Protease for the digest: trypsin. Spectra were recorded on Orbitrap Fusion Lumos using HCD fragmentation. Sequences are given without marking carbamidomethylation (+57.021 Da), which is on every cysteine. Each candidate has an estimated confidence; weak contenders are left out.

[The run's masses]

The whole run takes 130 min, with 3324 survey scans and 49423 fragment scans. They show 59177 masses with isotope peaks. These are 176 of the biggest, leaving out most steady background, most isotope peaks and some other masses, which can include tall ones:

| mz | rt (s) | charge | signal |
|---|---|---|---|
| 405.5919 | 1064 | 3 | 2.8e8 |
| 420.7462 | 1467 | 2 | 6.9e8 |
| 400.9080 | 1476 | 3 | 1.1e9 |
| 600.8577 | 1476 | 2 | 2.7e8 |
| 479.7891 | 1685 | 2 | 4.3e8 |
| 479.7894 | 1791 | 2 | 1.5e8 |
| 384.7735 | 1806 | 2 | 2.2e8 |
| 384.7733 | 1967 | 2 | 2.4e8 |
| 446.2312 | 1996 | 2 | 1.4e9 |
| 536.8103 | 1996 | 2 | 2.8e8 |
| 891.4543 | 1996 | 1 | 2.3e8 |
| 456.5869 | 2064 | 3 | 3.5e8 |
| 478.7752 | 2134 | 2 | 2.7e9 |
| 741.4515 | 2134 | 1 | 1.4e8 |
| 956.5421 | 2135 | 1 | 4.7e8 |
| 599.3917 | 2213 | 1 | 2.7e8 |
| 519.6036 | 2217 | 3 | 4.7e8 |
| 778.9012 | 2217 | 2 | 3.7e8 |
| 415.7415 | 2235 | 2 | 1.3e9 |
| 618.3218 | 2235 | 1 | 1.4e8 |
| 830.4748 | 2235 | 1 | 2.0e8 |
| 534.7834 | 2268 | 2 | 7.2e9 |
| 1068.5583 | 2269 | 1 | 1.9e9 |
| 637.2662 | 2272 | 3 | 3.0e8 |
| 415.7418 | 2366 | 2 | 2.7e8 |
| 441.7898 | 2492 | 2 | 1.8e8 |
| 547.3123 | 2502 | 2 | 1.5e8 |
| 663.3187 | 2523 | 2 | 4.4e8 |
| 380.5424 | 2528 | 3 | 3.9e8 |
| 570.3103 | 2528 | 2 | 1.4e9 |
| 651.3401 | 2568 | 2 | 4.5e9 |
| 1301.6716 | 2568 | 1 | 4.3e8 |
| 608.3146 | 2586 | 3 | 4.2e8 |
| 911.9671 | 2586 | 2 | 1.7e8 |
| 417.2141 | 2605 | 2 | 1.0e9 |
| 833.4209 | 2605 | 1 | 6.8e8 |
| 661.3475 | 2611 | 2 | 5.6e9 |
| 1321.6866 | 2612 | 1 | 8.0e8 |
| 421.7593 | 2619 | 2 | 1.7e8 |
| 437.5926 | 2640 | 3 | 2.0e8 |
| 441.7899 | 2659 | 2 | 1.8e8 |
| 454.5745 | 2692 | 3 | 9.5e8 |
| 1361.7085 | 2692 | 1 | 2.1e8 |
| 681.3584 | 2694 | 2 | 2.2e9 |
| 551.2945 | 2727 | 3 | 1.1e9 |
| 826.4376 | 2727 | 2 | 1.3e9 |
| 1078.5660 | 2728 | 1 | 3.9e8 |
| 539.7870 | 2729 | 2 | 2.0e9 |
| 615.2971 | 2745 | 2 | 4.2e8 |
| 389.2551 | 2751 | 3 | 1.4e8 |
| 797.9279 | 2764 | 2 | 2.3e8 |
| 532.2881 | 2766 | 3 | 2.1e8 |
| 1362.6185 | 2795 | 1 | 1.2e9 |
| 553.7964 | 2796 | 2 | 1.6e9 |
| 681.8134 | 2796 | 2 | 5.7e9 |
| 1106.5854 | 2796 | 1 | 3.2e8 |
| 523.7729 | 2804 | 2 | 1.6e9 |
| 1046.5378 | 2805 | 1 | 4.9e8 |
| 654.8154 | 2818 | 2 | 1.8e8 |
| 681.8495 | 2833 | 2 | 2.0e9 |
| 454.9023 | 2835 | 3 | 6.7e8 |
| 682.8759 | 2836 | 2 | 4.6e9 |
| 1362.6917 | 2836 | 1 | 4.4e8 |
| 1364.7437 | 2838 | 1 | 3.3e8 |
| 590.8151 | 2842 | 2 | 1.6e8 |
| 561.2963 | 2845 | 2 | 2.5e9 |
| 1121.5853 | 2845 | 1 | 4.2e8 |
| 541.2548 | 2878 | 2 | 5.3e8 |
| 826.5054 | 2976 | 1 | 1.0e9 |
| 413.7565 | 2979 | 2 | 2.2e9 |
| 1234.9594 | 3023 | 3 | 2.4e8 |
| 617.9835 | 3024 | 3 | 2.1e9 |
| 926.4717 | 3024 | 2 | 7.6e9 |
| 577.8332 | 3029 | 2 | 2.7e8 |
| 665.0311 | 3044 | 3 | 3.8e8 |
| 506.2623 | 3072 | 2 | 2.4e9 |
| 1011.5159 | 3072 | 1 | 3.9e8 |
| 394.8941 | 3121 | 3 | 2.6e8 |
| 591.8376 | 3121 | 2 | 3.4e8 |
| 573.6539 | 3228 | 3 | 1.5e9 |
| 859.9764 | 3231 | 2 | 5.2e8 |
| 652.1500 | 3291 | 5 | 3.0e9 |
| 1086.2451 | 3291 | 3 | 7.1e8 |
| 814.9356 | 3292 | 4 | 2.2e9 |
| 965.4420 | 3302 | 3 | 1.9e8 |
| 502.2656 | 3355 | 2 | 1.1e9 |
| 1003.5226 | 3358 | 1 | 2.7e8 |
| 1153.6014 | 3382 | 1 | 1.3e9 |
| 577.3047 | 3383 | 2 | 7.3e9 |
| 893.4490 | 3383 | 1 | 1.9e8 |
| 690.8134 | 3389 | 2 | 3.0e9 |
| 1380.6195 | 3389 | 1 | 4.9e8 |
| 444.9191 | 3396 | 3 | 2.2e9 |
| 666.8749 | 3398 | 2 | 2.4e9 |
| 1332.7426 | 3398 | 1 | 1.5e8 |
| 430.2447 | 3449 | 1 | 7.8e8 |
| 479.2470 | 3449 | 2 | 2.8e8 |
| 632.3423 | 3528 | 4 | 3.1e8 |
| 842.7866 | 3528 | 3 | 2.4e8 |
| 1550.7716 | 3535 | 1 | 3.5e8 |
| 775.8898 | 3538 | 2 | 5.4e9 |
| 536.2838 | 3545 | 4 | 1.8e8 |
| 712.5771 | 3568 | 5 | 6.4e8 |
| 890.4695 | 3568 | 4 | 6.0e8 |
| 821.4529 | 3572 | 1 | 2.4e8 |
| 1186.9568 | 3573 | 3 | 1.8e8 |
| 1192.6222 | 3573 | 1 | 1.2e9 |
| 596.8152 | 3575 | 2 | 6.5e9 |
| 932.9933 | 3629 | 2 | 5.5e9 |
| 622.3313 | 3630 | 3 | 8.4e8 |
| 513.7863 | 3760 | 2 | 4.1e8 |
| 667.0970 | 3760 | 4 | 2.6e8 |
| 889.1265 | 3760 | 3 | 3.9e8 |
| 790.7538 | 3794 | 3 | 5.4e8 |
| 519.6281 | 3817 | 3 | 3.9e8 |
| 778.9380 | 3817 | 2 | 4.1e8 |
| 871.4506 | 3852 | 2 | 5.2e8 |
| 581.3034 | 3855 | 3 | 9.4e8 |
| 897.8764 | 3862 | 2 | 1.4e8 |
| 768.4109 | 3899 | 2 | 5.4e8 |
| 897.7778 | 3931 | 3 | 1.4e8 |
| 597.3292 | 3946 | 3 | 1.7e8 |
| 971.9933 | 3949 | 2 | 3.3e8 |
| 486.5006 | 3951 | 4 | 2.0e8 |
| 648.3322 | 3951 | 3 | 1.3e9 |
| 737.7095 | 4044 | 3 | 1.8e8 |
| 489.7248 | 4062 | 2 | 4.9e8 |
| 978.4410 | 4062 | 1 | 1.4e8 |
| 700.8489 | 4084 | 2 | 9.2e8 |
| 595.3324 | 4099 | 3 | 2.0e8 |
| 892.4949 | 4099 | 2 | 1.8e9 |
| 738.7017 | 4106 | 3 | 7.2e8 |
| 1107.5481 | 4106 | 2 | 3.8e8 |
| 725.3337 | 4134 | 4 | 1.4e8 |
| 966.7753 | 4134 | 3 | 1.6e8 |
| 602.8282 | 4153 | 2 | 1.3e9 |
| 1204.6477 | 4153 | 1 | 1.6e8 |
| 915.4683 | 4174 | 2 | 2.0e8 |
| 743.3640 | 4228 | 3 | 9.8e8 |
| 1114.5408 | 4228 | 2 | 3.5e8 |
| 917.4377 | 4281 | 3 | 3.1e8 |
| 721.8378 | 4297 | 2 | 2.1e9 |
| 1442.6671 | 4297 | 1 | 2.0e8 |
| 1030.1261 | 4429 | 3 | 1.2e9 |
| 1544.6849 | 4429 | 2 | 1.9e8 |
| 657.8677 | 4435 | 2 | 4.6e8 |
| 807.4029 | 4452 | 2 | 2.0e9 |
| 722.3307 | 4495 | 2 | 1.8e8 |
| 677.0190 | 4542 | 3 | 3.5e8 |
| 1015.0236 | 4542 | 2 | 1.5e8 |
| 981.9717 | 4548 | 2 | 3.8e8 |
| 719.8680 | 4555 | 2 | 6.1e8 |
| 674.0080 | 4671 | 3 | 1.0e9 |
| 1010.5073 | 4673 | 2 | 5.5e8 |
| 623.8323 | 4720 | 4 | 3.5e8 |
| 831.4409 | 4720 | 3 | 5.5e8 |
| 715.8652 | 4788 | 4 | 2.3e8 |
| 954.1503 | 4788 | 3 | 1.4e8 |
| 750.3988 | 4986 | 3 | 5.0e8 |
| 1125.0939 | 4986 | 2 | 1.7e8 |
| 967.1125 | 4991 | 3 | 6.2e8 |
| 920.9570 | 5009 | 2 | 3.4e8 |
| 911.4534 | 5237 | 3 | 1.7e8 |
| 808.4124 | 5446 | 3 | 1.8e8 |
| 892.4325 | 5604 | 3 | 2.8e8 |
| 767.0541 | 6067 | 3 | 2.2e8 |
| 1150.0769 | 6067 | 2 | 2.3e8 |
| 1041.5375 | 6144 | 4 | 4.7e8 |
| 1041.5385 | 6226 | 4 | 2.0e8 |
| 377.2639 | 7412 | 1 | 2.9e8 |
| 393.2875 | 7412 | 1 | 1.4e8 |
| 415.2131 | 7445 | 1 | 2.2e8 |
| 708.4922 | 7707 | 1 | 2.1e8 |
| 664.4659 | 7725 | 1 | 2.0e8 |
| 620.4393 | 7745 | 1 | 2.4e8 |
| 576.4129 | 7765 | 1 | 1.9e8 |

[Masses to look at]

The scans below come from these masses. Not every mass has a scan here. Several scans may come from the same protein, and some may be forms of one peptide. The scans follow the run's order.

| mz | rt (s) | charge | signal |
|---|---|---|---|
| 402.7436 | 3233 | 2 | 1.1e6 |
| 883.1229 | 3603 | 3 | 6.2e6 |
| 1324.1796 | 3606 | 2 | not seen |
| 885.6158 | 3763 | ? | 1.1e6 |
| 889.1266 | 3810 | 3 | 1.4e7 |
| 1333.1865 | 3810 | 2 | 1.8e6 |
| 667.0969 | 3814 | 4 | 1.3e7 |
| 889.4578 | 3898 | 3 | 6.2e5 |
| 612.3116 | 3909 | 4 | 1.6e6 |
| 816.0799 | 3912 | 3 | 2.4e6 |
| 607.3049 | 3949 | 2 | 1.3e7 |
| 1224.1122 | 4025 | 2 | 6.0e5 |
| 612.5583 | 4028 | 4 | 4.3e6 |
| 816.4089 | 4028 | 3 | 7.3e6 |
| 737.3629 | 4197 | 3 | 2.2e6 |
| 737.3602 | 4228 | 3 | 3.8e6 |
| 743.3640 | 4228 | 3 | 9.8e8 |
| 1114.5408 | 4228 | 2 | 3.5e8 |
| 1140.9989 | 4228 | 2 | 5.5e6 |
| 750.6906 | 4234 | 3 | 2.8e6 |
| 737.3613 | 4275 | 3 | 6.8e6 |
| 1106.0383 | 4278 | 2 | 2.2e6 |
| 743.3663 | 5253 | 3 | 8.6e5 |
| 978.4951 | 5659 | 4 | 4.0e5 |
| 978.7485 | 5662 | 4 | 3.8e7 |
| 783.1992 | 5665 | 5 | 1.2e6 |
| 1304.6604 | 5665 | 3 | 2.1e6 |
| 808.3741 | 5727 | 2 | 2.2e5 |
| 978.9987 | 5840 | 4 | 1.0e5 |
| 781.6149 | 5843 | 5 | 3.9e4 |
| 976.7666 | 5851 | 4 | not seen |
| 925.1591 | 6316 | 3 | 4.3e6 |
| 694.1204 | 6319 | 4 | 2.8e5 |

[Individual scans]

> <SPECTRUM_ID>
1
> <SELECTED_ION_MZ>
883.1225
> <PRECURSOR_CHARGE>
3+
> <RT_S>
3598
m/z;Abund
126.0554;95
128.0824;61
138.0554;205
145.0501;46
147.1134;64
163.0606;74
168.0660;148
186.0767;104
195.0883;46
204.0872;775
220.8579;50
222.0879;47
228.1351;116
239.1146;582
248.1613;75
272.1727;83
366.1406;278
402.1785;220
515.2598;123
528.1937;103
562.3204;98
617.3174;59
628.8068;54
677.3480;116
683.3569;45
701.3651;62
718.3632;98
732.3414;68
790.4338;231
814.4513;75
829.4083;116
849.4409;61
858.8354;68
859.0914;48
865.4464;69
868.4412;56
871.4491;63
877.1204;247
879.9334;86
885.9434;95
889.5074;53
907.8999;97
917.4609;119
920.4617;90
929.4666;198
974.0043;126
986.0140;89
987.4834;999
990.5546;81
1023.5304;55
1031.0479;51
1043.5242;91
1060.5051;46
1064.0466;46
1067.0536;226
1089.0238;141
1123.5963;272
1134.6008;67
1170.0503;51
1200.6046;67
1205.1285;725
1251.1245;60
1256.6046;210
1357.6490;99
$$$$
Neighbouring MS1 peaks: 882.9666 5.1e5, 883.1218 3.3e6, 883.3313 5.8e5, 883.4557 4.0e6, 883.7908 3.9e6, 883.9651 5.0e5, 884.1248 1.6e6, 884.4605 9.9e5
Assignments:
y22++	1205.1285
b2	239.1146
y21++	1123.5963
precursor-H2O+++	877.1204
y7	790.4338
y20++	1067.0536
b3	402.1785
b17++	929.4666
y18++	974.0043
b4	515.2598
y17++	917.4609
internal-QV	228.1351
b15++	829.4083
y6	677.3480
y5	562.3204
b19++	1043.5242
b17-H2O++	920.4617
b18++	986.0140
b16++	879.9334
y9	990.5546
y2	248.1613
b7	814.4513
b22++	1200.6046
y1	147.1134
b6	701.3651
y23+++	849.4409
b23++	1251.1245
y19++	1023.5304
y8	889.5074
b6-H2O	683.3569
Peptide call: THYISVLTEN[Ammonia-loss]GKTTETVLDSQVTK
Certainty: fair, 65%

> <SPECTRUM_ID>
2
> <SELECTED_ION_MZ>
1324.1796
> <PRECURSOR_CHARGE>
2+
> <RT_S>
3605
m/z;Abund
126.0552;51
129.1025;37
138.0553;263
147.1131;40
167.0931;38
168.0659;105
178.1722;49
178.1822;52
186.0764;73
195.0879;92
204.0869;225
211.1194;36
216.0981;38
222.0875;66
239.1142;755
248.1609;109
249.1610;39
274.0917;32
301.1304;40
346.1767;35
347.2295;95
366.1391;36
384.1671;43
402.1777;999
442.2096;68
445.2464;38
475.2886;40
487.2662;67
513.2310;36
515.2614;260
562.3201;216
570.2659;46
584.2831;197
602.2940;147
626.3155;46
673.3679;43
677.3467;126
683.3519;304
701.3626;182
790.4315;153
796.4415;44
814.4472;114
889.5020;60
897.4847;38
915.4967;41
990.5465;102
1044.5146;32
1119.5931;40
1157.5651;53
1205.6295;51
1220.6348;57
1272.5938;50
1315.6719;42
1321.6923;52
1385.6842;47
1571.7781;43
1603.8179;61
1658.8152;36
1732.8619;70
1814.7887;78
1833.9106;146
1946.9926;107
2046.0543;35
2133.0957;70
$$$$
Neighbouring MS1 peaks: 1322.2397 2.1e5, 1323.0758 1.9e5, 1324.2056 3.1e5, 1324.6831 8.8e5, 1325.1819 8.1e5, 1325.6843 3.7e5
Assignments:
b3	402.1777
b2	239.1142
b6-H2O	683.3519
b4	515.2614
y5	562.3201
b5-H2O	584.2831
b6	701.3626
y7	790.4315
b5	602.2940
y17	1833.9106
y6	677.3467
b7	814.4472
y2	248.1609
y18	1946.9926
y9	990.5465
y3	347.2295
y16	1732.8619
y20	2133.0957
a4	487.2662
y15	1603.8179
y8	889.5020
y11	1220.6348
y12	1321.6923
b7-H2O	796.4415
b3-H2O	384.1671
a6	673.3679
precursor-NH3++	1315.6719
b8	915.4967
y10	1119.5931
y1	147.1131
internal-HY	301.1304
y4	475.2886
internal-SQ	216.0981
b8-H2O	897.4847
y1-H2O	129.1025
a2	211.1194
y19	2046.0543
Peptide call: THYISVLTEN[Ammonia-loss]GKTTETVLDSQVTK
Certainty: fair, 70%

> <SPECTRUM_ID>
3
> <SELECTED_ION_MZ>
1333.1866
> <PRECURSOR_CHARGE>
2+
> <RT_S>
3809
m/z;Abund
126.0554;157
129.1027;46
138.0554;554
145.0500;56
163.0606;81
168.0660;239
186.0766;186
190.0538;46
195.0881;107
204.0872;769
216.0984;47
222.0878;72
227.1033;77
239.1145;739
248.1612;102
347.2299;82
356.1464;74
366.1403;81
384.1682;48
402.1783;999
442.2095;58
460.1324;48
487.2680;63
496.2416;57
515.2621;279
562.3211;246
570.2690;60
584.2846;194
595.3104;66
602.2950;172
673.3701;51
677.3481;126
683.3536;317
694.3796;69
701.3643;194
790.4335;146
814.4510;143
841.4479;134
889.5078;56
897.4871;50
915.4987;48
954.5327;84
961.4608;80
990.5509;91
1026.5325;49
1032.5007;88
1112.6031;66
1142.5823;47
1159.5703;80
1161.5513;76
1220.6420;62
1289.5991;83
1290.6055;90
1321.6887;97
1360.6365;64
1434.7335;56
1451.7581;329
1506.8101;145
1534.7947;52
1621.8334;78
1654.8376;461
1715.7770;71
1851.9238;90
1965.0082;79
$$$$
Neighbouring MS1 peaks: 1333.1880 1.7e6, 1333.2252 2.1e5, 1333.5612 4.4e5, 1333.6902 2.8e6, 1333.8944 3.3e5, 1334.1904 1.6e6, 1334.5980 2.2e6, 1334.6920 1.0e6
Assignments:
b3	402.1783
b2	239.1145
b6-H2O	683.3536
b4	515.2621
y5	562.3211
b5-H2O	584.2846
b6	701.3643
b5	602.2950
y7	790.4335
y14	1506.8101
b7	814.4510
y6	677.3481
y2	248.1612
y12	1321.6887
y9	990.5509
y17	1851.9238
y3	347.2299
b10	1159.5703
y18	1965.0082
y15	1621.8334
a4	487.2680
y11	1220.6420
y8	889.5078
a6	673.3701
b8-H2O	897.4871
b9-H2O	1026.5325
b3-H2O	384.1682
b8	915.4987
internal-SQ	216.0984
y1-H2O	129.1027
Peptide call: THYISVLTEN[Deamidated]GKTTETVLDSQVTK
Certainty: firm, 99%

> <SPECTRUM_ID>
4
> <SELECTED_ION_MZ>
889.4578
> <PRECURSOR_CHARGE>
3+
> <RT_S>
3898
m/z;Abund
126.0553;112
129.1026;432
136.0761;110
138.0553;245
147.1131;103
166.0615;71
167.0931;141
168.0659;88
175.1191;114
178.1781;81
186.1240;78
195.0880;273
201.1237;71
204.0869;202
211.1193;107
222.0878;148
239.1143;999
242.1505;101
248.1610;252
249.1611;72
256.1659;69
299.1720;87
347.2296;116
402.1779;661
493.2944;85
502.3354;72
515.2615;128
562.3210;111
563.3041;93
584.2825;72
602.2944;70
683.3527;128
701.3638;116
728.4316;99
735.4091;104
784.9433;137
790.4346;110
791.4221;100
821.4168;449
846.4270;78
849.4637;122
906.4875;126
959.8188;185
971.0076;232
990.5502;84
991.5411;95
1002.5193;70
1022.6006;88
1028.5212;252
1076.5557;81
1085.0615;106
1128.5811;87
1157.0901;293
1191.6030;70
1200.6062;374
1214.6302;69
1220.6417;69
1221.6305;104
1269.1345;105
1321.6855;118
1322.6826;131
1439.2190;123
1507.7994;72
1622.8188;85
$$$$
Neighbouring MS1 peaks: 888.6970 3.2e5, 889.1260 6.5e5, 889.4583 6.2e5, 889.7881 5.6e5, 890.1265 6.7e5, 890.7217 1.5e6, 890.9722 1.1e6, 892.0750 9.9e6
Relative to scan 3, this peptide measures about 0.99 Da heavier. Shared peaks include scan 3's b2, b3, b4, b5, b6, y2 and y3. Shifted by that mass: that scan's y5 to 563.3041, y7 to 791.4221, y9 to 991.5411, y11 to 1221.6305, y12 to 1322.6826.
Assignments:
b2	239.1143
b3	402.1779
y1-H2O	129.1026
y2	248.1610
y12	1322.6826
b4	515.2615
b6-H2O	683.3527
b6	701.3638
y3	347.2296
Y immonium	136.0761
a2	211.1193
y11	1221.6305
y1	147.1131
y7	791.4221
y9	991.5411
y5	563.3041
y15	1622.8188
y20++	1076.5557
y14	1507.7994
b5-H2O	584.2825
b5	602.2944
y22++	1214.6302
Peptide call: THYISVLTEN[Deamidated]GKTTETVLDSQ[Deamidated]VTK
Certainty: good, 90%
Not ruled out: THYISVLTEN[Deamidated]GKTTETVLDSQVTK isolated at M+1 (speculative, 5%)
Either deamidation, or the instrument picked a heavier isotope.

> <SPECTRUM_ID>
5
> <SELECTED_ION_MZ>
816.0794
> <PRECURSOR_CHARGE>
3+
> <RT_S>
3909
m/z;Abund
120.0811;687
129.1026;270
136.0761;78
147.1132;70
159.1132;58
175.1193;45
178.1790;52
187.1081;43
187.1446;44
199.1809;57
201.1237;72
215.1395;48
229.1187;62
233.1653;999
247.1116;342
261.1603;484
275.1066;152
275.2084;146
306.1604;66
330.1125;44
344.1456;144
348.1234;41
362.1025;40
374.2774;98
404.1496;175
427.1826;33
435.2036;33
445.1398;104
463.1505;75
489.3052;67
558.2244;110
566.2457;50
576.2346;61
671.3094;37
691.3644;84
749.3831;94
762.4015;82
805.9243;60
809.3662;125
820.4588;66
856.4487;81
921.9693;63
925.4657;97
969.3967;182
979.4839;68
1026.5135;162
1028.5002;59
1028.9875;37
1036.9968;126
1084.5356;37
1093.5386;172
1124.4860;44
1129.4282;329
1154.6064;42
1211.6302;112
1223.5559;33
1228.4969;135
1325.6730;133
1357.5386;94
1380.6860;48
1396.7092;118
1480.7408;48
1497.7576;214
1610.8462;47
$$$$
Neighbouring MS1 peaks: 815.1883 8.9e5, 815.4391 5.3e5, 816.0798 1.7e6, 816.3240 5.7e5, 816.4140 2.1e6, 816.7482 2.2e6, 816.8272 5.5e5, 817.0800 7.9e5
Assignments:
a2	233.1653
F immonium	120.0811
b2	261.1603
y1-H2O	129.1026
y14	1497.7576
y20++	1093.5386
y9	1026.5135
y2	275.2084
internal-LDD	344.1456
y12	1325.6730
y13	1396.7092
y11	1211.6302
y3	374.2774
y8	925.4657
y14++	749.3831
y6	691.3644
y7	762.4015
y16++	856.4487
Y immonium	136.0761
internal-DDMT	463.1505
internal-LD-CO	201.1237
y1	147.1132
y18++	979.4839
y4	489.3052
y17++	921.9693
internal-LD	229.1187
y15++	805.9243
internal-TI	215.1395
y14-NH3	1480.7408
y15	1610.8462
internal-TI-CO	187.1446
internal-DMT-H2O	330.1125
y10	1154.6064
internal-DMT	348.1234
internal-DDM	362.1025
y20-H2O++	1084.5356
Peptide call: FLLDDMTITANGKTYASDDVKK
Certainty: firm, 99%

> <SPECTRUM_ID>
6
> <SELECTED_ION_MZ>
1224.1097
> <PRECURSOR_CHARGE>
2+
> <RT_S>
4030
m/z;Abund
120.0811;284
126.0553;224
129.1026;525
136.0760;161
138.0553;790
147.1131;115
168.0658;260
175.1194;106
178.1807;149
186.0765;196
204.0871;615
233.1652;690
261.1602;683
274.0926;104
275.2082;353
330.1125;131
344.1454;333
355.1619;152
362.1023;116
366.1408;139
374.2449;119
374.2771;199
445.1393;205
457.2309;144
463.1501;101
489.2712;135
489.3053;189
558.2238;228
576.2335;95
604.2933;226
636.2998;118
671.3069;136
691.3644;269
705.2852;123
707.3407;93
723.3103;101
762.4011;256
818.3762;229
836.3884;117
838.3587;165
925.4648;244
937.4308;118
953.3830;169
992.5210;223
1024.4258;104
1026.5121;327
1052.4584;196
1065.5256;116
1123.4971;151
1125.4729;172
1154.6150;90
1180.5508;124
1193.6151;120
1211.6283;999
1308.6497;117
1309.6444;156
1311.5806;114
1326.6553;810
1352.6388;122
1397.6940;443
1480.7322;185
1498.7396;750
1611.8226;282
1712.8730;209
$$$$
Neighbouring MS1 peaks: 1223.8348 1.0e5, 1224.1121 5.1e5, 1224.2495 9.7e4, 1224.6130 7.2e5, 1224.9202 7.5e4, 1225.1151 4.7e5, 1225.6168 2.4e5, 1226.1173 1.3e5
Compared with scan 5, the neutral mass is about 0.99 Da heavier. Shared peaks include that scan's y3, y4, y6, y7, y8, y9, y10 and y11. Moved by the same mass: that scan's y12 to 1326.6553, y13 to 1397.6940, y14 to 1498.7396, y15 to 1611.8226.
Assignments:
y11	1211.6283
y12	1326.6553
y14	1498.7396
a2	233.1652
b2	261.1602
y1-H2O	129.1026
y13	1397.6940
y2	275.2082
internal-LDD	344.1454
y9	1026.5121
F immonium	120.0811
y15	1611.8226
y6	691.3644
y7	762.4011
y8	925.4648
b7-H2O	818.3762
b5	604.2933
y16	1712.8730
y3	374.2771
y4	489.3053
y14-H2O	1480.7322
Y immonium	136.0760
y12-H2O isotope	1309.6444
internal-LLDD	457.2309
b4	489.2712
y11-H2O	1193.6151
b3	374.2449
b7	836.3884
y12-H2O	1308.6497
internal-DDM	362.1023
y1	147.1131
internal-DDMT	463.1501
y10	1154.6150
Peptide call: FLLDDMTITAN[Deamidated]GKTYASDDVKK
Certainty: firm, 99%

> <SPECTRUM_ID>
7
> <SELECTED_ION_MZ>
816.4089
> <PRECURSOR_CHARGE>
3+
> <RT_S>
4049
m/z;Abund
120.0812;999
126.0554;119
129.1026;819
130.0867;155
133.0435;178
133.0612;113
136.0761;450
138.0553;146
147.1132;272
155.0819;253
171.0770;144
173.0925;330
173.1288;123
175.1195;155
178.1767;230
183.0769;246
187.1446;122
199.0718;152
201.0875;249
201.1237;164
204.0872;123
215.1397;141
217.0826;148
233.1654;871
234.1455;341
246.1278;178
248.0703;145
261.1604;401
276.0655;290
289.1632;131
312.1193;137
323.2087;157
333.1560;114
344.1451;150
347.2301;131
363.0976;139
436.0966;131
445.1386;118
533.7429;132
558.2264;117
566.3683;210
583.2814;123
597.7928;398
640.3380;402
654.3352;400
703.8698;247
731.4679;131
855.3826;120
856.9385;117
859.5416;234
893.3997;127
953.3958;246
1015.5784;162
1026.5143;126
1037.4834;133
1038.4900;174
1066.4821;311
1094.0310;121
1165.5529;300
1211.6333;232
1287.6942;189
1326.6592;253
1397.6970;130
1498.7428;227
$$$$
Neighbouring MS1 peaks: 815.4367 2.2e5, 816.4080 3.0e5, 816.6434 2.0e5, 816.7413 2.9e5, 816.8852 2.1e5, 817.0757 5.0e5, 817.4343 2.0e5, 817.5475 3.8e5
Same neutral mass as scan 6, in a different charge state and at about the same time. Recurring here: scan 6's b2, y1, y9, y11, y12, y13 and y14.
Assignments:
F immonium	120.0812
a2	233.1654
y1-H2O	129.1026
Y immonium	136.0761
b2	261.1604
y1	147.1132
y12	1326.6592
y11	1211.6333
y14	1498.7428
y1-NH3	130.0867
internal-LDD	344.1451
y13	1397.6970
y9	1026.5143
y20++	1094.0310
y16++	856.9385
Peptide call: FLLDDMTITAN[Deamidated]GKTYASDDVKK
Certainty: good, 90%

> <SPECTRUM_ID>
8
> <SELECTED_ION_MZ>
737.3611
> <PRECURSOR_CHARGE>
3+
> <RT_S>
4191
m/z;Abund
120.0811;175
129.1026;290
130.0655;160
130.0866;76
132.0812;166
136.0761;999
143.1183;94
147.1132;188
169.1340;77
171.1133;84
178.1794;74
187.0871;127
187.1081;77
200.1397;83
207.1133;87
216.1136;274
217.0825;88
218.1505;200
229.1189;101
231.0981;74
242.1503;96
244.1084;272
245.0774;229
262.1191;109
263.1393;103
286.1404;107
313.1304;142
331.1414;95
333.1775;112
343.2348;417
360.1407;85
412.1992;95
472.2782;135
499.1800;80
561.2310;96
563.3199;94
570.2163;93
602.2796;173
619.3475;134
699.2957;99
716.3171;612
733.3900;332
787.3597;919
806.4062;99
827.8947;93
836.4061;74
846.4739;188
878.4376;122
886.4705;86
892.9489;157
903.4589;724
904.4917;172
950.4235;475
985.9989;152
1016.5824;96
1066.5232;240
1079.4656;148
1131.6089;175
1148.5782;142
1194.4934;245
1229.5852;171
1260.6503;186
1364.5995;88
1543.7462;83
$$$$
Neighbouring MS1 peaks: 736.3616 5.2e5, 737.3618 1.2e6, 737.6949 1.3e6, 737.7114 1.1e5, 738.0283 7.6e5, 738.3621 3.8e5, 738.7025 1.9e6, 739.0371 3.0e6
Assignments:
Y immonium	136.0761
y8	787.3597
y7	716.3171
y9	950.4235
b6	733.3900
y1-H2O	129.1026
y11	1194.4934
internal-DE	245.0774
y2	218.1505
y1	147.1132
b7	846.4739
b11	1260.6503
F immonium	120.0811
b10	1131.6089
y6	602.2796
y10	1079.4656
b4	472.2782
b5	619.3475
y3	333.1775
internal-FN	262.1191
internal-GLD	286.1404
internal-LD	229.1189
y7-NH3	699.2957
b9	1016.5824
internal-IG-CO	143.1183
y13	1364.5995
internal-TD	217.0825
b8-NH3	886.4705
internal-IG	171.1133
y2-H2O	200.1397
y1-NH3	130.0866
internal-TE	231.0981
Peptide call: KTEIFNIGLDEYAND[Dehydrated]ATDAK
Certainty: fair, 65%
Not ruled out: KTEIFNIGLDEYANDAT[Dehydrated]DAK (speculative, 20%)
The site of the modification is ambiguous.

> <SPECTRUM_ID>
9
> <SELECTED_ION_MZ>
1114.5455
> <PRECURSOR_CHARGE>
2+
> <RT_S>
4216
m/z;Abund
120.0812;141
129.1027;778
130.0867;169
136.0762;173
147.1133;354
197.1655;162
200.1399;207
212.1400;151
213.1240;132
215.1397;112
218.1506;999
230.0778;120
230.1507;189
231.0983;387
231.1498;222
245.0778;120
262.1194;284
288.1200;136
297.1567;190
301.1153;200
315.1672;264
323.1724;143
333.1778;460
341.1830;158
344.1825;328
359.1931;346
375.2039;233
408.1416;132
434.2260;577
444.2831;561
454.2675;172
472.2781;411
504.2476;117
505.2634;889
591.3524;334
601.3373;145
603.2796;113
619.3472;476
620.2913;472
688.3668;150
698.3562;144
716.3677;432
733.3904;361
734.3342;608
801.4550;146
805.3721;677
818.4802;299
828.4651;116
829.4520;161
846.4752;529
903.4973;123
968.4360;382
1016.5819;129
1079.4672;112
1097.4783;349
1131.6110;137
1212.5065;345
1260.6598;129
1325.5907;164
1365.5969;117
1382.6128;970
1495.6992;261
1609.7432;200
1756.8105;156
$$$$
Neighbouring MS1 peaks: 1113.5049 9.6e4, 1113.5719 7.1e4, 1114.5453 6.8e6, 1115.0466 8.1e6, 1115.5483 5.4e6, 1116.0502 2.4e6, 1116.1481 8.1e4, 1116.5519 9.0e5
Assignments:
y2	218.1506
y13	1382.6128
y5	505.2634
y1-H2O	129.1027
y8	805.3721
y7	734.3342
y4	434.2260
a4	444.2831
b7	846.4752
b5	619.3472
y6	620.2913
y3	333.1778
b6-NH3	716.3677
b4	472.2781
internal-TE	231.0983
y9	968.4360
b6	733.3904
y1	147.1133
y10	1097.4783
b3	359.1931
y11	1212.5065
a5	591.3524
internal-TEI	344.1825
a7	818.4802
internal-FN	262.1194
y3-H2O	315.1672
y14	1495.6992
internal-IFN	375.2039
y2-H2O	200.1399
internal-AND	301.1153
y15	1609.7432
b2	230.1507
Y immonium	136.0762
b4-H2O	454.2675
y1-NH3	130.0867
y12	1325.5907
b7-NH3	829.4520
b3-H2O	341.1830
y16	1756.8105
b2-H2O	212.1400
b5-H2O	601.3373
F immonium	120.0812
b10	1131.6110
internal-DAT	288.1200
b2-NH3	213.1240
internal-DEY	408.1416
b11	1260.6598
b9	1016.5819
b8	903.4973
internal-ND	230.0778
internal-DE	245.0778
y13-NH3	1365.5969
internal-EIFN	504.2476
b7-H2O	828.4651
y10-H2O	1079.4672
Peptide call: KTEIFNIGLDEYANDATDAK
Certainty: firm, 99%

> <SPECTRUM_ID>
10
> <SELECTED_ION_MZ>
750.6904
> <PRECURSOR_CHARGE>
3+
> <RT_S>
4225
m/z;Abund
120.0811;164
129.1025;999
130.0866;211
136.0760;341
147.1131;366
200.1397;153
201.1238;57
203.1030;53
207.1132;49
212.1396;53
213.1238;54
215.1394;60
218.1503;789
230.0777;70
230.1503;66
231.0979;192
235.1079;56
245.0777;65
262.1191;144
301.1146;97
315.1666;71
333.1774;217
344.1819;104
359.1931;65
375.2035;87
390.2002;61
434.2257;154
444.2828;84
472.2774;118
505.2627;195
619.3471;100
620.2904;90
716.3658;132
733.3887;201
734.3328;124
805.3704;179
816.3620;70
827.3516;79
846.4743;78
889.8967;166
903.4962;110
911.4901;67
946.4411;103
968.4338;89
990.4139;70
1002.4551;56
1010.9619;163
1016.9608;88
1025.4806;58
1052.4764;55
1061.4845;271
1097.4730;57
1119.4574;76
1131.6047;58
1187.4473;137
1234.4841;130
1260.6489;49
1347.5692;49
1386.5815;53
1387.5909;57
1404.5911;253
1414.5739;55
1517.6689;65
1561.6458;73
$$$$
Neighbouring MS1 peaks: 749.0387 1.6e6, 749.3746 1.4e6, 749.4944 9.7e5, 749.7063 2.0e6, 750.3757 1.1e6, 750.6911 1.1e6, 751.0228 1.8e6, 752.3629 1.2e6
Against scan 9, the neutral mass is about 21.97 Da heavier. Shared peaks include that scan's y2, y3, y4, y5, y6, y7, y8 and y9. Moved by the same mass: that scan's y10 to 1119.4574, y11 to 1234.4841, y12 to 1347.5692, y13 to 1404.5911, y14 to 1517.6689.
Assignments:
y1-H2O	129.1025
y2	218.1503
y1	147.1131
Y immonium	136.0760
y19++	1061.4845
y13	1404.5911
y3	333.1774
y1-NH3	130.0866
b6	733.3887
y5	505.2627
internal-TE	231.0979
y8	805.3704
y16++	889.8967
F immonium	120.0811
y18++	1010.9619
y4	434.2257
y2-H2O	200.1397
internal-FN	262.1191
b6-NH3	716.3658
y11	1234.4841
y7	734.3328
b4	472.2774
b8	903.4962
internal-TEI	344.1819
y17++	946.4411
b5	619.3471
internal-AND	301.1146
y6	620.2904
y9	968.4338
b18++	1016.9608
internal-IFN	375.2035
a4	444.2828
b7	846.4743
y10	1119.4574
y3-H2O	315.1666
y15++	816.3620
internal-ND	230.0777
b2	230.1503
y14	1517.6689
b3	359.1931
internal-EIF	390.2002
b10	1131.6047
y2-NH3	201.1238
y13-H2O isotope	1387.5909
y18-NH3++	1002.4551
internal-YA	235.1079
b19++	1052.4764
b2-NH3	213.1238
internal-TE-CO	203.1030
y13-H2O	1386.5815
b2-H2O	212.1396
y12	1347.5692
internal-YA-CO	207.1132
Peptide call: KTEIFNIGLDEYANDATDAK plus a sodium ion in place of a proton (+21.982 Da), site not determined
Certainty: good, 90%

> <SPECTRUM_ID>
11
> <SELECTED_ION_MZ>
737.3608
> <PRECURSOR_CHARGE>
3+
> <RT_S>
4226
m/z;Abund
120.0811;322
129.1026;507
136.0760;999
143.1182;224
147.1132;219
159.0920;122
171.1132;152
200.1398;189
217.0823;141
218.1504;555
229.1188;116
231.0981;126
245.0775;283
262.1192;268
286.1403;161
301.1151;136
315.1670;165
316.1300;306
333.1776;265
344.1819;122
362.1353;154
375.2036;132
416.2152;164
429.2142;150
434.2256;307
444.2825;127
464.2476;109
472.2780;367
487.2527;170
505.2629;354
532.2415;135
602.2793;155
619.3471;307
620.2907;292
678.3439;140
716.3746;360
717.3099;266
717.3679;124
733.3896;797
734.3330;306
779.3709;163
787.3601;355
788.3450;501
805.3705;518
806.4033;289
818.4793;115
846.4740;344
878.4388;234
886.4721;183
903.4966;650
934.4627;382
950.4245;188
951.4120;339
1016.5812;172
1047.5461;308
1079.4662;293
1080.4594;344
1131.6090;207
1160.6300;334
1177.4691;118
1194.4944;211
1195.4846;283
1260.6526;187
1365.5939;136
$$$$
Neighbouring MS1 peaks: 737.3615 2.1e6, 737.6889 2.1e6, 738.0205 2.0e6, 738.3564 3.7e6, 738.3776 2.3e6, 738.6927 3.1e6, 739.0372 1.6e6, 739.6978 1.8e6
Assignments: no assignments
Peptide call: no confident match

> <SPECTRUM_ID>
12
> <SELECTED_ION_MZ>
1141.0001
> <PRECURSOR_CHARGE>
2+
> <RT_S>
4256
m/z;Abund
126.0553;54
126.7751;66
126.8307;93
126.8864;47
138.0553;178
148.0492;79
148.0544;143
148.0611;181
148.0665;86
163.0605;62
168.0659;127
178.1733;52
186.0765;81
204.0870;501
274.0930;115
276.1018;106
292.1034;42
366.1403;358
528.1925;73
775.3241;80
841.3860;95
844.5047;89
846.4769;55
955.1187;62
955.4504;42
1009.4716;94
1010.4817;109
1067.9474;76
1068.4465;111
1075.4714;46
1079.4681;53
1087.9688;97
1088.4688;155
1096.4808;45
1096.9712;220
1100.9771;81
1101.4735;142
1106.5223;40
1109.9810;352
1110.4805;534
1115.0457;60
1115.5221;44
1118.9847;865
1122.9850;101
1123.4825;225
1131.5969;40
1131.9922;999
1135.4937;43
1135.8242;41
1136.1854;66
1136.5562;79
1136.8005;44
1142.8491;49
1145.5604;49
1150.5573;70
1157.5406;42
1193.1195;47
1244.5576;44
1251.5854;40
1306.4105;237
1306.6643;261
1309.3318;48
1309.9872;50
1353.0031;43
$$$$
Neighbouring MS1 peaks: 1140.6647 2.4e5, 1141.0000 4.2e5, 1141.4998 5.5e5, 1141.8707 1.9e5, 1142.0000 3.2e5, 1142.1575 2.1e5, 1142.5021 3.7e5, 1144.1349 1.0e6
Assignments: no assignments
Peptide call: unidentified

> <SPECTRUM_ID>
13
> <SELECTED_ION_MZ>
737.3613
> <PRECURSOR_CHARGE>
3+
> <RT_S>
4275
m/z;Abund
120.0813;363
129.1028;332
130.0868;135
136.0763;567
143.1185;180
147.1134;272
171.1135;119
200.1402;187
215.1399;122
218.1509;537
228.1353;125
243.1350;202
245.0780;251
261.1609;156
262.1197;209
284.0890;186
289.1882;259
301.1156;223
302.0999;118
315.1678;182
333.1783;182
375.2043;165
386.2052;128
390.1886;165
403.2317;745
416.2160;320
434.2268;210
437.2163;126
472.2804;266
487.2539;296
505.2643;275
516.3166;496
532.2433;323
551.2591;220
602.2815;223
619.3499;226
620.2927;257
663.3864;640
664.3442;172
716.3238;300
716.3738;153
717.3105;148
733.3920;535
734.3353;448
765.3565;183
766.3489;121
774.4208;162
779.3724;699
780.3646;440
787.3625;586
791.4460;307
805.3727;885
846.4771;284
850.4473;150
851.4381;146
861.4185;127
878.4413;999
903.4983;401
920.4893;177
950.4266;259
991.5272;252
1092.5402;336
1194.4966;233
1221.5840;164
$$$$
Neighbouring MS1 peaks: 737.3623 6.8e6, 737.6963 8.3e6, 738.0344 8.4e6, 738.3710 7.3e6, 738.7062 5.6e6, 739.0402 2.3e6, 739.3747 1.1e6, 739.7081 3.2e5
Assignments: no assignments
Peptide call: no confident match

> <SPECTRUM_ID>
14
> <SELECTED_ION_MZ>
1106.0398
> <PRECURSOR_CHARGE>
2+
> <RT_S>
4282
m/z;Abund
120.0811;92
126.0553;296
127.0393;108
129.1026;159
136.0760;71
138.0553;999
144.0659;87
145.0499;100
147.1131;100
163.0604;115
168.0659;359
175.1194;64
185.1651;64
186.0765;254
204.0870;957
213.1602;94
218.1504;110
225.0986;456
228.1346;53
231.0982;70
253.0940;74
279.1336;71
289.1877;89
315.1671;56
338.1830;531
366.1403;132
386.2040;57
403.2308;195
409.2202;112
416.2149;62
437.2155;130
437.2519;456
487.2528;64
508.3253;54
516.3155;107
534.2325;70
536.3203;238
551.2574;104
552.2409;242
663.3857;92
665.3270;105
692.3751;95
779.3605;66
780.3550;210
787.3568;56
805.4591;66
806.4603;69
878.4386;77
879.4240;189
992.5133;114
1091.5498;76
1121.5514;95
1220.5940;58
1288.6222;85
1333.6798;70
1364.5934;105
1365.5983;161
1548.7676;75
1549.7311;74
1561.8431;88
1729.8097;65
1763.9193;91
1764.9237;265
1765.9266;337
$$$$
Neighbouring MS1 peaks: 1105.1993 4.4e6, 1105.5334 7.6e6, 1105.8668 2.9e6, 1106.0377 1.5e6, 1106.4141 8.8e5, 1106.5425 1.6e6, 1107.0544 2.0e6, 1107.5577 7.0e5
Assignments:
y13	1365.5983
y1-H2O	129.1026
y2	218.1504
y1	147.1131
F immonium	120.0811
Y immonium	136.0760
y5-H2O	487.2528
y4-H2O	416.2149
y3-H2O	315.1671
Peptide call: KTEIFNIGLDEYAN[Ammonia-loss]DATDAK
Certainty: speculative, 20%
Not ruled out: KTEIFN[Ammonia-loss]IGLDEYANDATDAK (speculative, 10%)
The site of the modification is ambiguous.

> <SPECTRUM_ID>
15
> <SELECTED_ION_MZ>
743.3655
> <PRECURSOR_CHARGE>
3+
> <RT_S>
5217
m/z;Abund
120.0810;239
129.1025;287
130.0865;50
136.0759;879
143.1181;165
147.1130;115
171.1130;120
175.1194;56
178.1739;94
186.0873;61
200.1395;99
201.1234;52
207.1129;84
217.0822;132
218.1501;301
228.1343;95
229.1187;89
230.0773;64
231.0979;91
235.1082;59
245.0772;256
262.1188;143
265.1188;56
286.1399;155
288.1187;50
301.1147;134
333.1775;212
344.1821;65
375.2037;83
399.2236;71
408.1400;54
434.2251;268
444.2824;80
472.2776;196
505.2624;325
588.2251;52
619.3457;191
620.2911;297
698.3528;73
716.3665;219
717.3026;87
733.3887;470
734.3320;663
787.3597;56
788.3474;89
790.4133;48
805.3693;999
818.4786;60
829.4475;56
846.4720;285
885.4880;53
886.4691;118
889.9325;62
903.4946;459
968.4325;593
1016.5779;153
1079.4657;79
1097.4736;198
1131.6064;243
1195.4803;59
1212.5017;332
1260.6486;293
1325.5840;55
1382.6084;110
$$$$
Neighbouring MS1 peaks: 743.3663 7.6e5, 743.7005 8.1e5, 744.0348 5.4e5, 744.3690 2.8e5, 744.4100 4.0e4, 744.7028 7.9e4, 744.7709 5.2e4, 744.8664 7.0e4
Same neutral mass as scan 9, at another charge, but 17 min later. Shared peaks include scan 9's y6, y7, y8, y9, y10, y11, y12 and y13.
Assignments:
y8	805.3693
Y immonium	136.0759
y7	734.3320
y9	968.4325
b6	733.3887
b8	903.4946
y11	1212.5017
y5	505.2624
y2	218.1501
y6	620.2911
b11	1260.6486
y1-H2O	129.1025
b7	846.4720
y4	434.2251
internal-DE	245.0772
b10	1131.6064
F immonium	120.0810
b6-NH3	716.3665
y3	333.1775
y10	1097.4736
b4	472.2776
b5	619.3457
internal-IG-CO	143.1181
internal-GLD	286.1399
b9	1016.5779
internal-FN	262.1188
internal-AND	301.1147
internal-TD	217.0822
internal-IG	171.1130
b8-NH3	886.4691
y1	147.1130
y13	1382.6084
y2-H2O	200.1395
internal-NI	228.1343
internal-TE	231.0979
internal-LD	229.1187
y8-NH3	788.3474
y7-NH3	717.3026
internal-YA-CO	207.1129
internal-IFN	375.2037
a4	444.2824
y10-H2O	1079.4657
internal-IGLD	399.2236
internal-TEI	344.1821
internal-ND	230.0773
internal-AN	186.0873
a7	818.4786
y11-NH3	1195.4803
internal-YA	235.1082
b7-NH3	829.4475
y8-H2O	787.3597
y12	1325.5840
internal-DEY	408.1400
b8-H2O	885.4880
y2-NH3	201.1234
internal-DAT	288.1187
y1-NH3	130.0865
Peptide call: KTEIFNIGLDEYANDATDAK
Certainty: firm, 99%

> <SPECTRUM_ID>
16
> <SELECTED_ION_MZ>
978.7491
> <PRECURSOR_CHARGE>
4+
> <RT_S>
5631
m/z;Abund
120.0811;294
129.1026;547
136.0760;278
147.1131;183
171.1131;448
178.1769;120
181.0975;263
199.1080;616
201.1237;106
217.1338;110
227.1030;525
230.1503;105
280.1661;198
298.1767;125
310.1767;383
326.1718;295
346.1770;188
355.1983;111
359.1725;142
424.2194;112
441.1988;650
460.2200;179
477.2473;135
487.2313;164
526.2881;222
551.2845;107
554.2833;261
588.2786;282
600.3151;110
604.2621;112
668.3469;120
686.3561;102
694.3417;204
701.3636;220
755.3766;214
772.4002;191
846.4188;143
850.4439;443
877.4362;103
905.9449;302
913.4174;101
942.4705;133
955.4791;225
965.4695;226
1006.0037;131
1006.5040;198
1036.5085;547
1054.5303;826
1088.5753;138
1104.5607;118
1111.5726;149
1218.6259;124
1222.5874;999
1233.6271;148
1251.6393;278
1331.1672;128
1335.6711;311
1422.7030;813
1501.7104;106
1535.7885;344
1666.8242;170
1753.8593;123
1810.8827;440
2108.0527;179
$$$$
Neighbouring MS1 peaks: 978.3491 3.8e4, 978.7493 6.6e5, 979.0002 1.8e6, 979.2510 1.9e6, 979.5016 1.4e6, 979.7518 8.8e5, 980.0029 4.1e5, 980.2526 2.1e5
Assignments:
y10	1222.5874
y19++	1054.5303
y12	1422.7030
internal-PEVD	441.1988
b2	199.1080
y1-H2O	129.1026
y9	1036.5085
internal-PE	227.1030
a2	171.1131
y7	850.4439
y16	1810.8827
y2	310.1767
y13	1535.7885
y11	1335.6711
y16++	905.9449
internal-PEV	326.1718
F immonium	120.0811
b5	588.2786
b11	1251.6393
Y immonium	136.0760
b2-H2O	181.0975
internal-PEVDL	554.2833
y8	965.4695
y17++	955.4791
b6	701.3636
b7-NH3	755.3766
y6	694.3417
y18++ isotope	1006.5040
internal-PTV-H2O	280.1661
b7	772.4002
b3	346.1770
y1	147.1131
y19	2108.0527
b4	460.2200
y14	1666.8242
internal-PFNQ	487.2313
b11-H2O	1233.6271
b15++	846.4188
internal-PFN	359.1725
b10	1088.5753
b9-H2O	942.4705
y18++	1006.0037
y24++	1331.1672
internal-PTV	298.1767
y15	1753.8593
internal-PTVG	355.1983
internal-PFNQL	600.3151
internal-TV	201.1237
internal-TK	230.1503
y15++	877.4362
Peptide call: TPFNQLASTKYPEVDLPTVGSMLSIWADRPSAEYK
Certainty: firm, 98%

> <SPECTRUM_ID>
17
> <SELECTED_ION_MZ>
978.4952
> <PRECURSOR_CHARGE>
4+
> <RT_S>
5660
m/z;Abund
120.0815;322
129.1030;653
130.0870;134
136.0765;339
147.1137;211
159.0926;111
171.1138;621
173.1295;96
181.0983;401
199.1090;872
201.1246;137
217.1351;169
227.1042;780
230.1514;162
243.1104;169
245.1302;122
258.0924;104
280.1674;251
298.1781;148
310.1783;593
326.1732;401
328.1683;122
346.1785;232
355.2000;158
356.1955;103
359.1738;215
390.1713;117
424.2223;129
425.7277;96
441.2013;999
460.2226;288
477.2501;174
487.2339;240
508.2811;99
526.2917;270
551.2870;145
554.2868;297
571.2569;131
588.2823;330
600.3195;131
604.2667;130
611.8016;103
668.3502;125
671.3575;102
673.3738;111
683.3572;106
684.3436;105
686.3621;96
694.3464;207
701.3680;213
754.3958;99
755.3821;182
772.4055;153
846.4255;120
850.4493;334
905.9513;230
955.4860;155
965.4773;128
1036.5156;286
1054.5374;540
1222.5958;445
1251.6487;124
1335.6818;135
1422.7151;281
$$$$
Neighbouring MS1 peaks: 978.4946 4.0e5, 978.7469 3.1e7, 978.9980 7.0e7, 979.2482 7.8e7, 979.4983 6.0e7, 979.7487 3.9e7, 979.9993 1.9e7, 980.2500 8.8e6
Assignments: no assignments
Peptide call: no confident match

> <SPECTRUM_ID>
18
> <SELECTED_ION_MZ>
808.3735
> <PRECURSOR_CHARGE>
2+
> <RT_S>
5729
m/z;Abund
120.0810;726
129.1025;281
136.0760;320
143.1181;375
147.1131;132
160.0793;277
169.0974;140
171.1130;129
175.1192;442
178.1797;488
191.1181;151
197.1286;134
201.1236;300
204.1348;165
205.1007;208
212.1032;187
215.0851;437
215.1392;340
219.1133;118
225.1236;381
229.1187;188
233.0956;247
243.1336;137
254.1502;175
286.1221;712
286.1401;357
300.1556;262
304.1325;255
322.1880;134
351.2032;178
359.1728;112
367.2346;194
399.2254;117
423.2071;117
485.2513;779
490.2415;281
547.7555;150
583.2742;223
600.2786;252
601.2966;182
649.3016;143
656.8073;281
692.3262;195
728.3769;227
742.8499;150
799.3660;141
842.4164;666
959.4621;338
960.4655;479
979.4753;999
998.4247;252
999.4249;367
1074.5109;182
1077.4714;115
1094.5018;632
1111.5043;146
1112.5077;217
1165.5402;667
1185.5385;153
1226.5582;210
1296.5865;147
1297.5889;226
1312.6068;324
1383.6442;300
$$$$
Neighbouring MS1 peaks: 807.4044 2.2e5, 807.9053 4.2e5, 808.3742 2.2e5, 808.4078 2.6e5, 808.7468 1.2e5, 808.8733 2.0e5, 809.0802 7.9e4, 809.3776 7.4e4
Assignments:
y7	979.4753
y3	485.2513
F immonium	120.0810
b3-H2O	286.1221
y9	1165.5402
y6	842.4164
y8	1094.5018
y1	175.1192
b2-H2O	215.0851
y10	1312.6068
Y immonium	136.0760
y11	1383.6442
y10++	656.8073
y7++	490.2415
b3	304.1325
y4	600.2786
b2	233.0956
y5	728.3769
y9++	583.2742
a2	205.1007
y11++	692.3262
internal-AF-CO	191.1181
y8++	547.7555
y12++	742.8499
precursor-H2O++	799.3660
y2	322.1880
internal-AF	219.1133
y8-NH3	1077.4714
Peptide call: MTAFADHNKDYFR
Certainty: firm, 99%

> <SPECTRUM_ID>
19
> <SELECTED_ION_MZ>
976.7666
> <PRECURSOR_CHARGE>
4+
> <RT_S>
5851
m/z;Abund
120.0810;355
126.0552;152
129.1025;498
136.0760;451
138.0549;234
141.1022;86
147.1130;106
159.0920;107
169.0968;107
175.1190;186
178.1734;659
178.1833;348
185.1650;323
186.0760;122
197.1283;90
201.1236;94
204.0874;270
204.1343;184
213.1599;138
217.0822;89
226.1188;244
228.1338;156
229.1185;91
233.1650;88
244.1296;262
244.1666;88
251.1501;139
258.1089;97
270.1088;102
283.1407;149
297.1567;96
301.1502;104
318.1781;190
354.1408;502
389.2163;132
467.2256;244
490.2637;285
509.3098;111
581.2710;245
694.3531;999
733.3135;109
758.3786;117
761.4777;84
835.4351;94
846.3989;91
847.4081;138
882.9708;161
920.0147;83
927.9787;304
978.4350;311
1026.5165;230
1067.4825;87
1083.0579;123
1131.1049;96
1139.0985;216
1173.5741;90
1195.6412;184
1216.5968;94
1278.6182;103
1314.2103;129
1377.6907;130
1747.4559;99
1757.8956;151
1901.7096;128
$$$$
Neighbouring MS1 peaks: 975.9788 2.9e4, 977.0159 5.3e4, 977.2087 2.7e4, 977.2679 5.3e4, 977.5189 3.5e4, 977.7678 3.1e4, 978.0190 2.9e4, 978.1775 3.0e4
Assignments:
y1-H2O	129.1025
Y immonium	136.0760
F immonium	120.0810
a2	185.1650
y5	490.2637
y11-NH3++	581.2710
y9-NH3++	467.2256
y21++	1139.0985
y3	318.1781
y22++	1195.6412
y2	204.1343
y16++	882.9708
b2	213.1599
y4	389.2163
b13	1377.6907
b5-H2O	509.3098
y1	147.1130
y3-NH3	301.1502
b12	1278.6182
y8	835.4351
Peptide call: IVDKASELGYSDVHLLLGNDGLRFLLDDMTITANGK
Certainty: good, 90%

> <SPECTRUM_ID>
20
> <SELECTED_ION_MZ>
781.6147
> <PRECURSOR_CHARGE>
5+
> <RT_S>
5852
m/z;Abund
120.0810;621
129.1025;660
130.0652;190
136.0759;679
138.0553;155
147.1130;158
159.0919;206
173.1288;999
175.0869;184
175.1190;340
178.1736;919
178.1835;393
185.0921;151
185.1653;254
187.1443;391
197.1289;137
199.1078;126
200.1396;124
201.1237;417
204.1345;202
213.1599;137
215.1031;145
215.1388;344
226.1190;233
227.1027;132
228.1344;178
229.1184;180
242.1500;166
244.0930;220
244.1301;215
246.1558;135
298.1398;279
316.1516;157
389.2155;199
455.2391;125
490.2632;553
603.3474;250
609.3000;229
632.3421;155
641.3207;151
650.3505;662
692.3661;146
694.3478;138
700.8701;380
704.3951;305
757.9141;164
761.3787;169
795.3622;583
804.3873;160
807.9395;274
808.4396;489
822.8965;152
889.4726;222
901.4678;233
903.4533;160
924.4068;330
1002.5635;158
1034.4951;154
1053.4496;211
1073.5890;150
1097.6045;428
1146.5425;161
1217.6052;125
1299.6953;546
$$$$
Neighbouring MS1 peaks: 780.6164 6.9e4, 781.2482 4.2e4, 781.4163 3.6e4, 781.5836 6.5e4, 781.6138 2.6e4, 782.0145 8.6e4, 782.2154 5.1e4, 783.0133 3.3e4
Same neutral mass as scan 19, at another charge and at about the same time. The peaks in common include that scan's b2, y1, y2, y4 and y5.
Assignments:
Y immonium	136.0759
y1-H2O	129.1025
F immonium	120.0810
y5	490.2632
y7	704.3951
a2	185.1653
y6	603.3474
y2	204.1345
y4	389.2155
y1	147.1130
b2	213.1599
Peptide call: IVDKASELGYSDVHLLLGNDGLRFLLDDMTITANGK
Certainty: tentative, 60%

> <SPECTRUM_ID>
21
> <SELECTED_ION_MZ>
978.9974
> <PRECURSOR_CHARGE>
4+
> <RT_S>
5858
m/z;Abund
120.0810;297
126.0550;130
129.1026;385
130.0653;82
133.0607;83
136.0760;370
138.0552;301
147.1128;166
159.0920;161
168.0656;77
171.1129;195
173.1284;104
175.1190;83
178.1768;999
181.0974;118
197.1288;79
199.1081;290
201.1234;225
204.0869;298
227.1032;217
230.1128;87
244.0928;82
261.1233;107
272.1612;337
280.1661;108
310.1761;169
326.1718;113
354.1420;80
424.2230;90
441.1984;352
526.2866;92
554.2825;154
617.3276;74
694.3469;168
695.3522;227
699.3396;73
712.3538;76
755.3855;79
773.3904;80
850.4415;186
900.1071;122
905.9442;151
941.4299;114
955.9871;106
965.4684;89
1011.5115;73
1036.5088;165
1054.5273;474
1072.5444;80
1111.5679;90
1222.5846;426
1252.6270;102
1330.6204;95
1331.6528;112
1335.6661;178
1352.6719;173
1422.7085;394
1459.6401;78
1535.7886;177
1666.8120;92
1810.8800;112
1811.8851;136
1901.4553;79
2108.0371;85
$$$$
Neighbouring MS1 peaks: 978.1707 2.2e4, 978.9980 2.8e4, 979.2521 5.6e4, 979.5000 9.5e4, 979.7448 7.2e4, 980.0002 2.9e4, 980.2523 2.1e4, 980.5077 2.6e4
Assignments:
y19++	1054.5273
y10	1222.5846
y12	1422.7085
y1-H2O	129.1026
Y immonium	136.0760
internal-PEVD	441.1984
internal-LAS	272.1612
F immonium	120.0810
b2	199.1081
internal-TV	201.1234
internal-PE	227.1032
a2	171.1129
y7	850.4415
y11	1335.6661
y13	1535.7886
y2	310.1761
y6	694.3469
y1	147.1128
y9	1036.5088
W immonium	159.0920
internal-PEVDL	554.2825
y16++	905.9442
y16 isotope	1811.8851
b2-H2O	181.0974
internal-PEV	326.1718
y16	1810.8800
b12-H2O	1331.6528
internal-YP	261.1233
internal-TV-CO	173.1284
b11	1252.6270
y14	1666.8120
y8	965.4684
y19	2108.0371
internal-N[Deamidated]Q	244.0928
b7	773.3904
Peptide call: TPFN[Deamidated]QLASTKYPEVDLPTVGSMLSIWADRPSAEYK
Certainty: tentative, 45%
Not ruled out: TPFNQ[Deamidated]LASTKYPEVDLPTVGSMLSIWADRPSAEYK (speculative, 25%); TPFNQLASTKYPEVDLPTVGSMLSIWADRPSAEYK isolated at M+1 (speculative, 15%)

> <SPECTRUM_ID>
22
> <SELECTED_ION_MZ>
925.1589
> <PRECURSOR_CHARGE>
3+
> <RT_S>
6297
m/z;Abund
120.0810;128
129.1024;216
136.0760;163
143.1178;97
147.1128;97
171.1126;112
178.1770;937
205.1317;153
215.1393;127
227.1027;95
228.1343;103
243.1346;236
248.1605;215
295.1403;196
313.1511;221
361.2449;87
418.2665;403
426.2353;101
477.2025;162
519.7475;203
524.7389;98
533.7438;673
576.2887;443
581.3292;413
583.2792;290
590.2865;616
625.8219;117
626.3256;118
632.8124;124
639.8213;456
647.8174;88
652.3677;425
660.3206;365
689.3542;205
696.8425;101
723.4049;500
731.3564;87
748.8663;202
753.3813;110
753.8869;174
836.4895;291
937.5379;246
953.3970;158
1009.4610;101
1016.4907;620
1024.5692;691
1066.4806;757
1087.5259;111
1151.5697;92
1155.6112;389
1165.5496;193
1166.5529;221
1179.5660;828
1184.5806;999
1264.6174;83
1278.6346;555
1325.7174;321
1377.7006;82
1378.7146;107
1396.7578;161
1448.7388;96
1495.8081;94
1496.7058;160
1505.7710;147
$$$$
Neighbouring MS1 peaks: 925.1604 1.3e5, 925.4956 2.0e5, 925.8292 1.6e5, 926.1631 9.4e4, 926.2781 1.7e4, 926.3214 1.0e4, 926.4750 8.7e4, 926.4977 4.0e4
Assignments:
b12	1179.5660
b11	1066.4806
y10	1024.5692
b11++	533.7438
b12++	590.2865
b13	1278.6346
y7	723.4049
b13++	639.8213
y6	652.3677
y5	581.3292
y4	418.2665
y11	1155.6112
y13	1325.7174
y8	836.4895
y9	937.5379
y1-H2O	129.1024
y2	248.1605
b14++	689.3542
b16++ isotope	753.8869
Y immonium	136.0760
y14	1396.7578
b16	1505.7710
internal-TL	215.1393
internal-GL	171.1126
b16++	753.3813
b14 isotope	1378.7146
internal-VAG	228.1343
b10	1009.4610
b11-H2O++	524.7389
internal-GL-CO	143.1178
y1	147.1128
b15	1448.7388
internal-PE	227.1027
y15	1495.8081
a12	1151.5697
y3	361.2449
b14	1377.7006
Peptide call: LPETGTHDSAGLVVAGLMSTLAAYGLTK
Certainty: firm, 98%

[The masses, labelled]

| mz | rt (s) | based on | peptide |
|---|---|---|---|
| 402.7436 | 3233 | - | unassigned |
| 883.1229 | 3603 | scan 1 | THYISVLTEN[Ammonia-loss]GKTTETVLDSQVTK (uncertain) |
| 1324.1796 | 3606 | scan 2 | THYISVLTEN[Ammonia-loss]GKTTETVLDSQVTK (uncertain) |
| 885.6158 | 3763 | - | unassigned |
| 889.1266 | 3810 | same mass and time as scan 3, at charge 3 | THYISVLTEN[Deamidated]GKTTETVLDSQVTK |
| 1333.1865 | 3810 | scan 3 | THYISVLTEN[Deamidated]GKTTETVLDSQVTK |
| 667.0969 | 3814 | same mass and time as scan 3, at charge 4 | THYISVLTEN[Deamidated]GKTTETVLDSQVTK |
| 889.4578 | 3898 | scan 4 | THYISVLTEN[Deamidated]GKTTETVLDSQ[Deamidated]VTK |
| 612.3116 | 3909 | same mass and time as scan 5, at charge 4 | FLLDDMTITANGKTYASDDVKK |
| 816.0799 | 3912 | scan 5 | FLLDDMTITANGKTYASDDVKK |
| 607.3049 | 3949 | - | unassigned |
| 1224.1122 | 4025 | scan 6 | FLLDDMTITAN[Deamidated]GKTYASDDVKK |
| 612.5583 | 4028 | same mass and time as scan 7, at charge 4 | FLLDDMTITAN[Deamidated]GKTYASDDVKK |
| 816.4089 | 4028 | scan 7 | FLLDDMTITAN[Deamidated]GKTYASDDVKK |
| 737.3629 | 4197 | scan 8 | KTEIFNIGLDEYAND[Dehydrated]ATDAK (site uncertain) |
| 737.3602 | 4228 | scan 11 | unassigned |
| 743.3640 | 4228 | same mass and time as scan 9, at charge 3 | KTEIFNIGLDEYANDATDAK |
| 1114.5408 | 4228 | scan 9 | KTEIFNIGLDEYANDATDAK |
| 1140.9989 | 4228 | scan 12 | unassigned |
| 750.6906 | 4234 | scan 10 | KTEIFNIGLDEYANDATDAK with a sodium ion in place of a proton (+21.982 Da); the site is not settled |
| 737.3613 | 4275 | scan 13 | unassigned |
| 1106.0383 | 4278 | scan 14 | KTEIFNIGLDEYAN[Ammonia-loss]DATDAK (only a guess) |
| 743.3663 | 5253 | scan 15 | KTEIFNIGLDEYANDATDAK |
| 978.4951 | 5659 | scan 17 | unassigned |
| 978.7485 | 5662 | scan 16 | TPFNQLASTKYPEVDLPTVGSMLSIWADRPSAEYK |
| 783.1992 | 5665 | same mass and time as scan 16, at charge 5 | TPFNQLASTKYPEVDLPTVGSMLSIWADRPSAEYK |
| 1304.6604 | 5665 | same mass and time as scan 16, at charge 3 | TPFNQLASTKYPEVDLPTVGSMLSIWADRPSAEYK |
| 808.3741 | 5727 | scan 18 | MTAFADHNKDYFR |
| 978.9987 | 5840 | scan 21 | TPFN[Deamidated]QLASTKYPEVDLPTVGSMLSIWADRPSAEYK (modification uncertain) |
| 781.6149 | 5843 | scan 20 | IVDKASELGYSDVHLLLGNDGLRFLLDDMTITANGK (uncertain) |
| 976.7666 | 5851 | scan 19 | IVDKASELGYSDVHLLLGNDGLRFLLDDMTITANGK |
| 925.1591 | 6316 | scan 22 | LPETGTHDSAGLVVAGLMSTLAAYGLTK |
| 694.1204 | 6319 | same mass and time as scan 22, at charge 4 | LPETGTHDSAGLVVAGLMSTLAAYGLTK |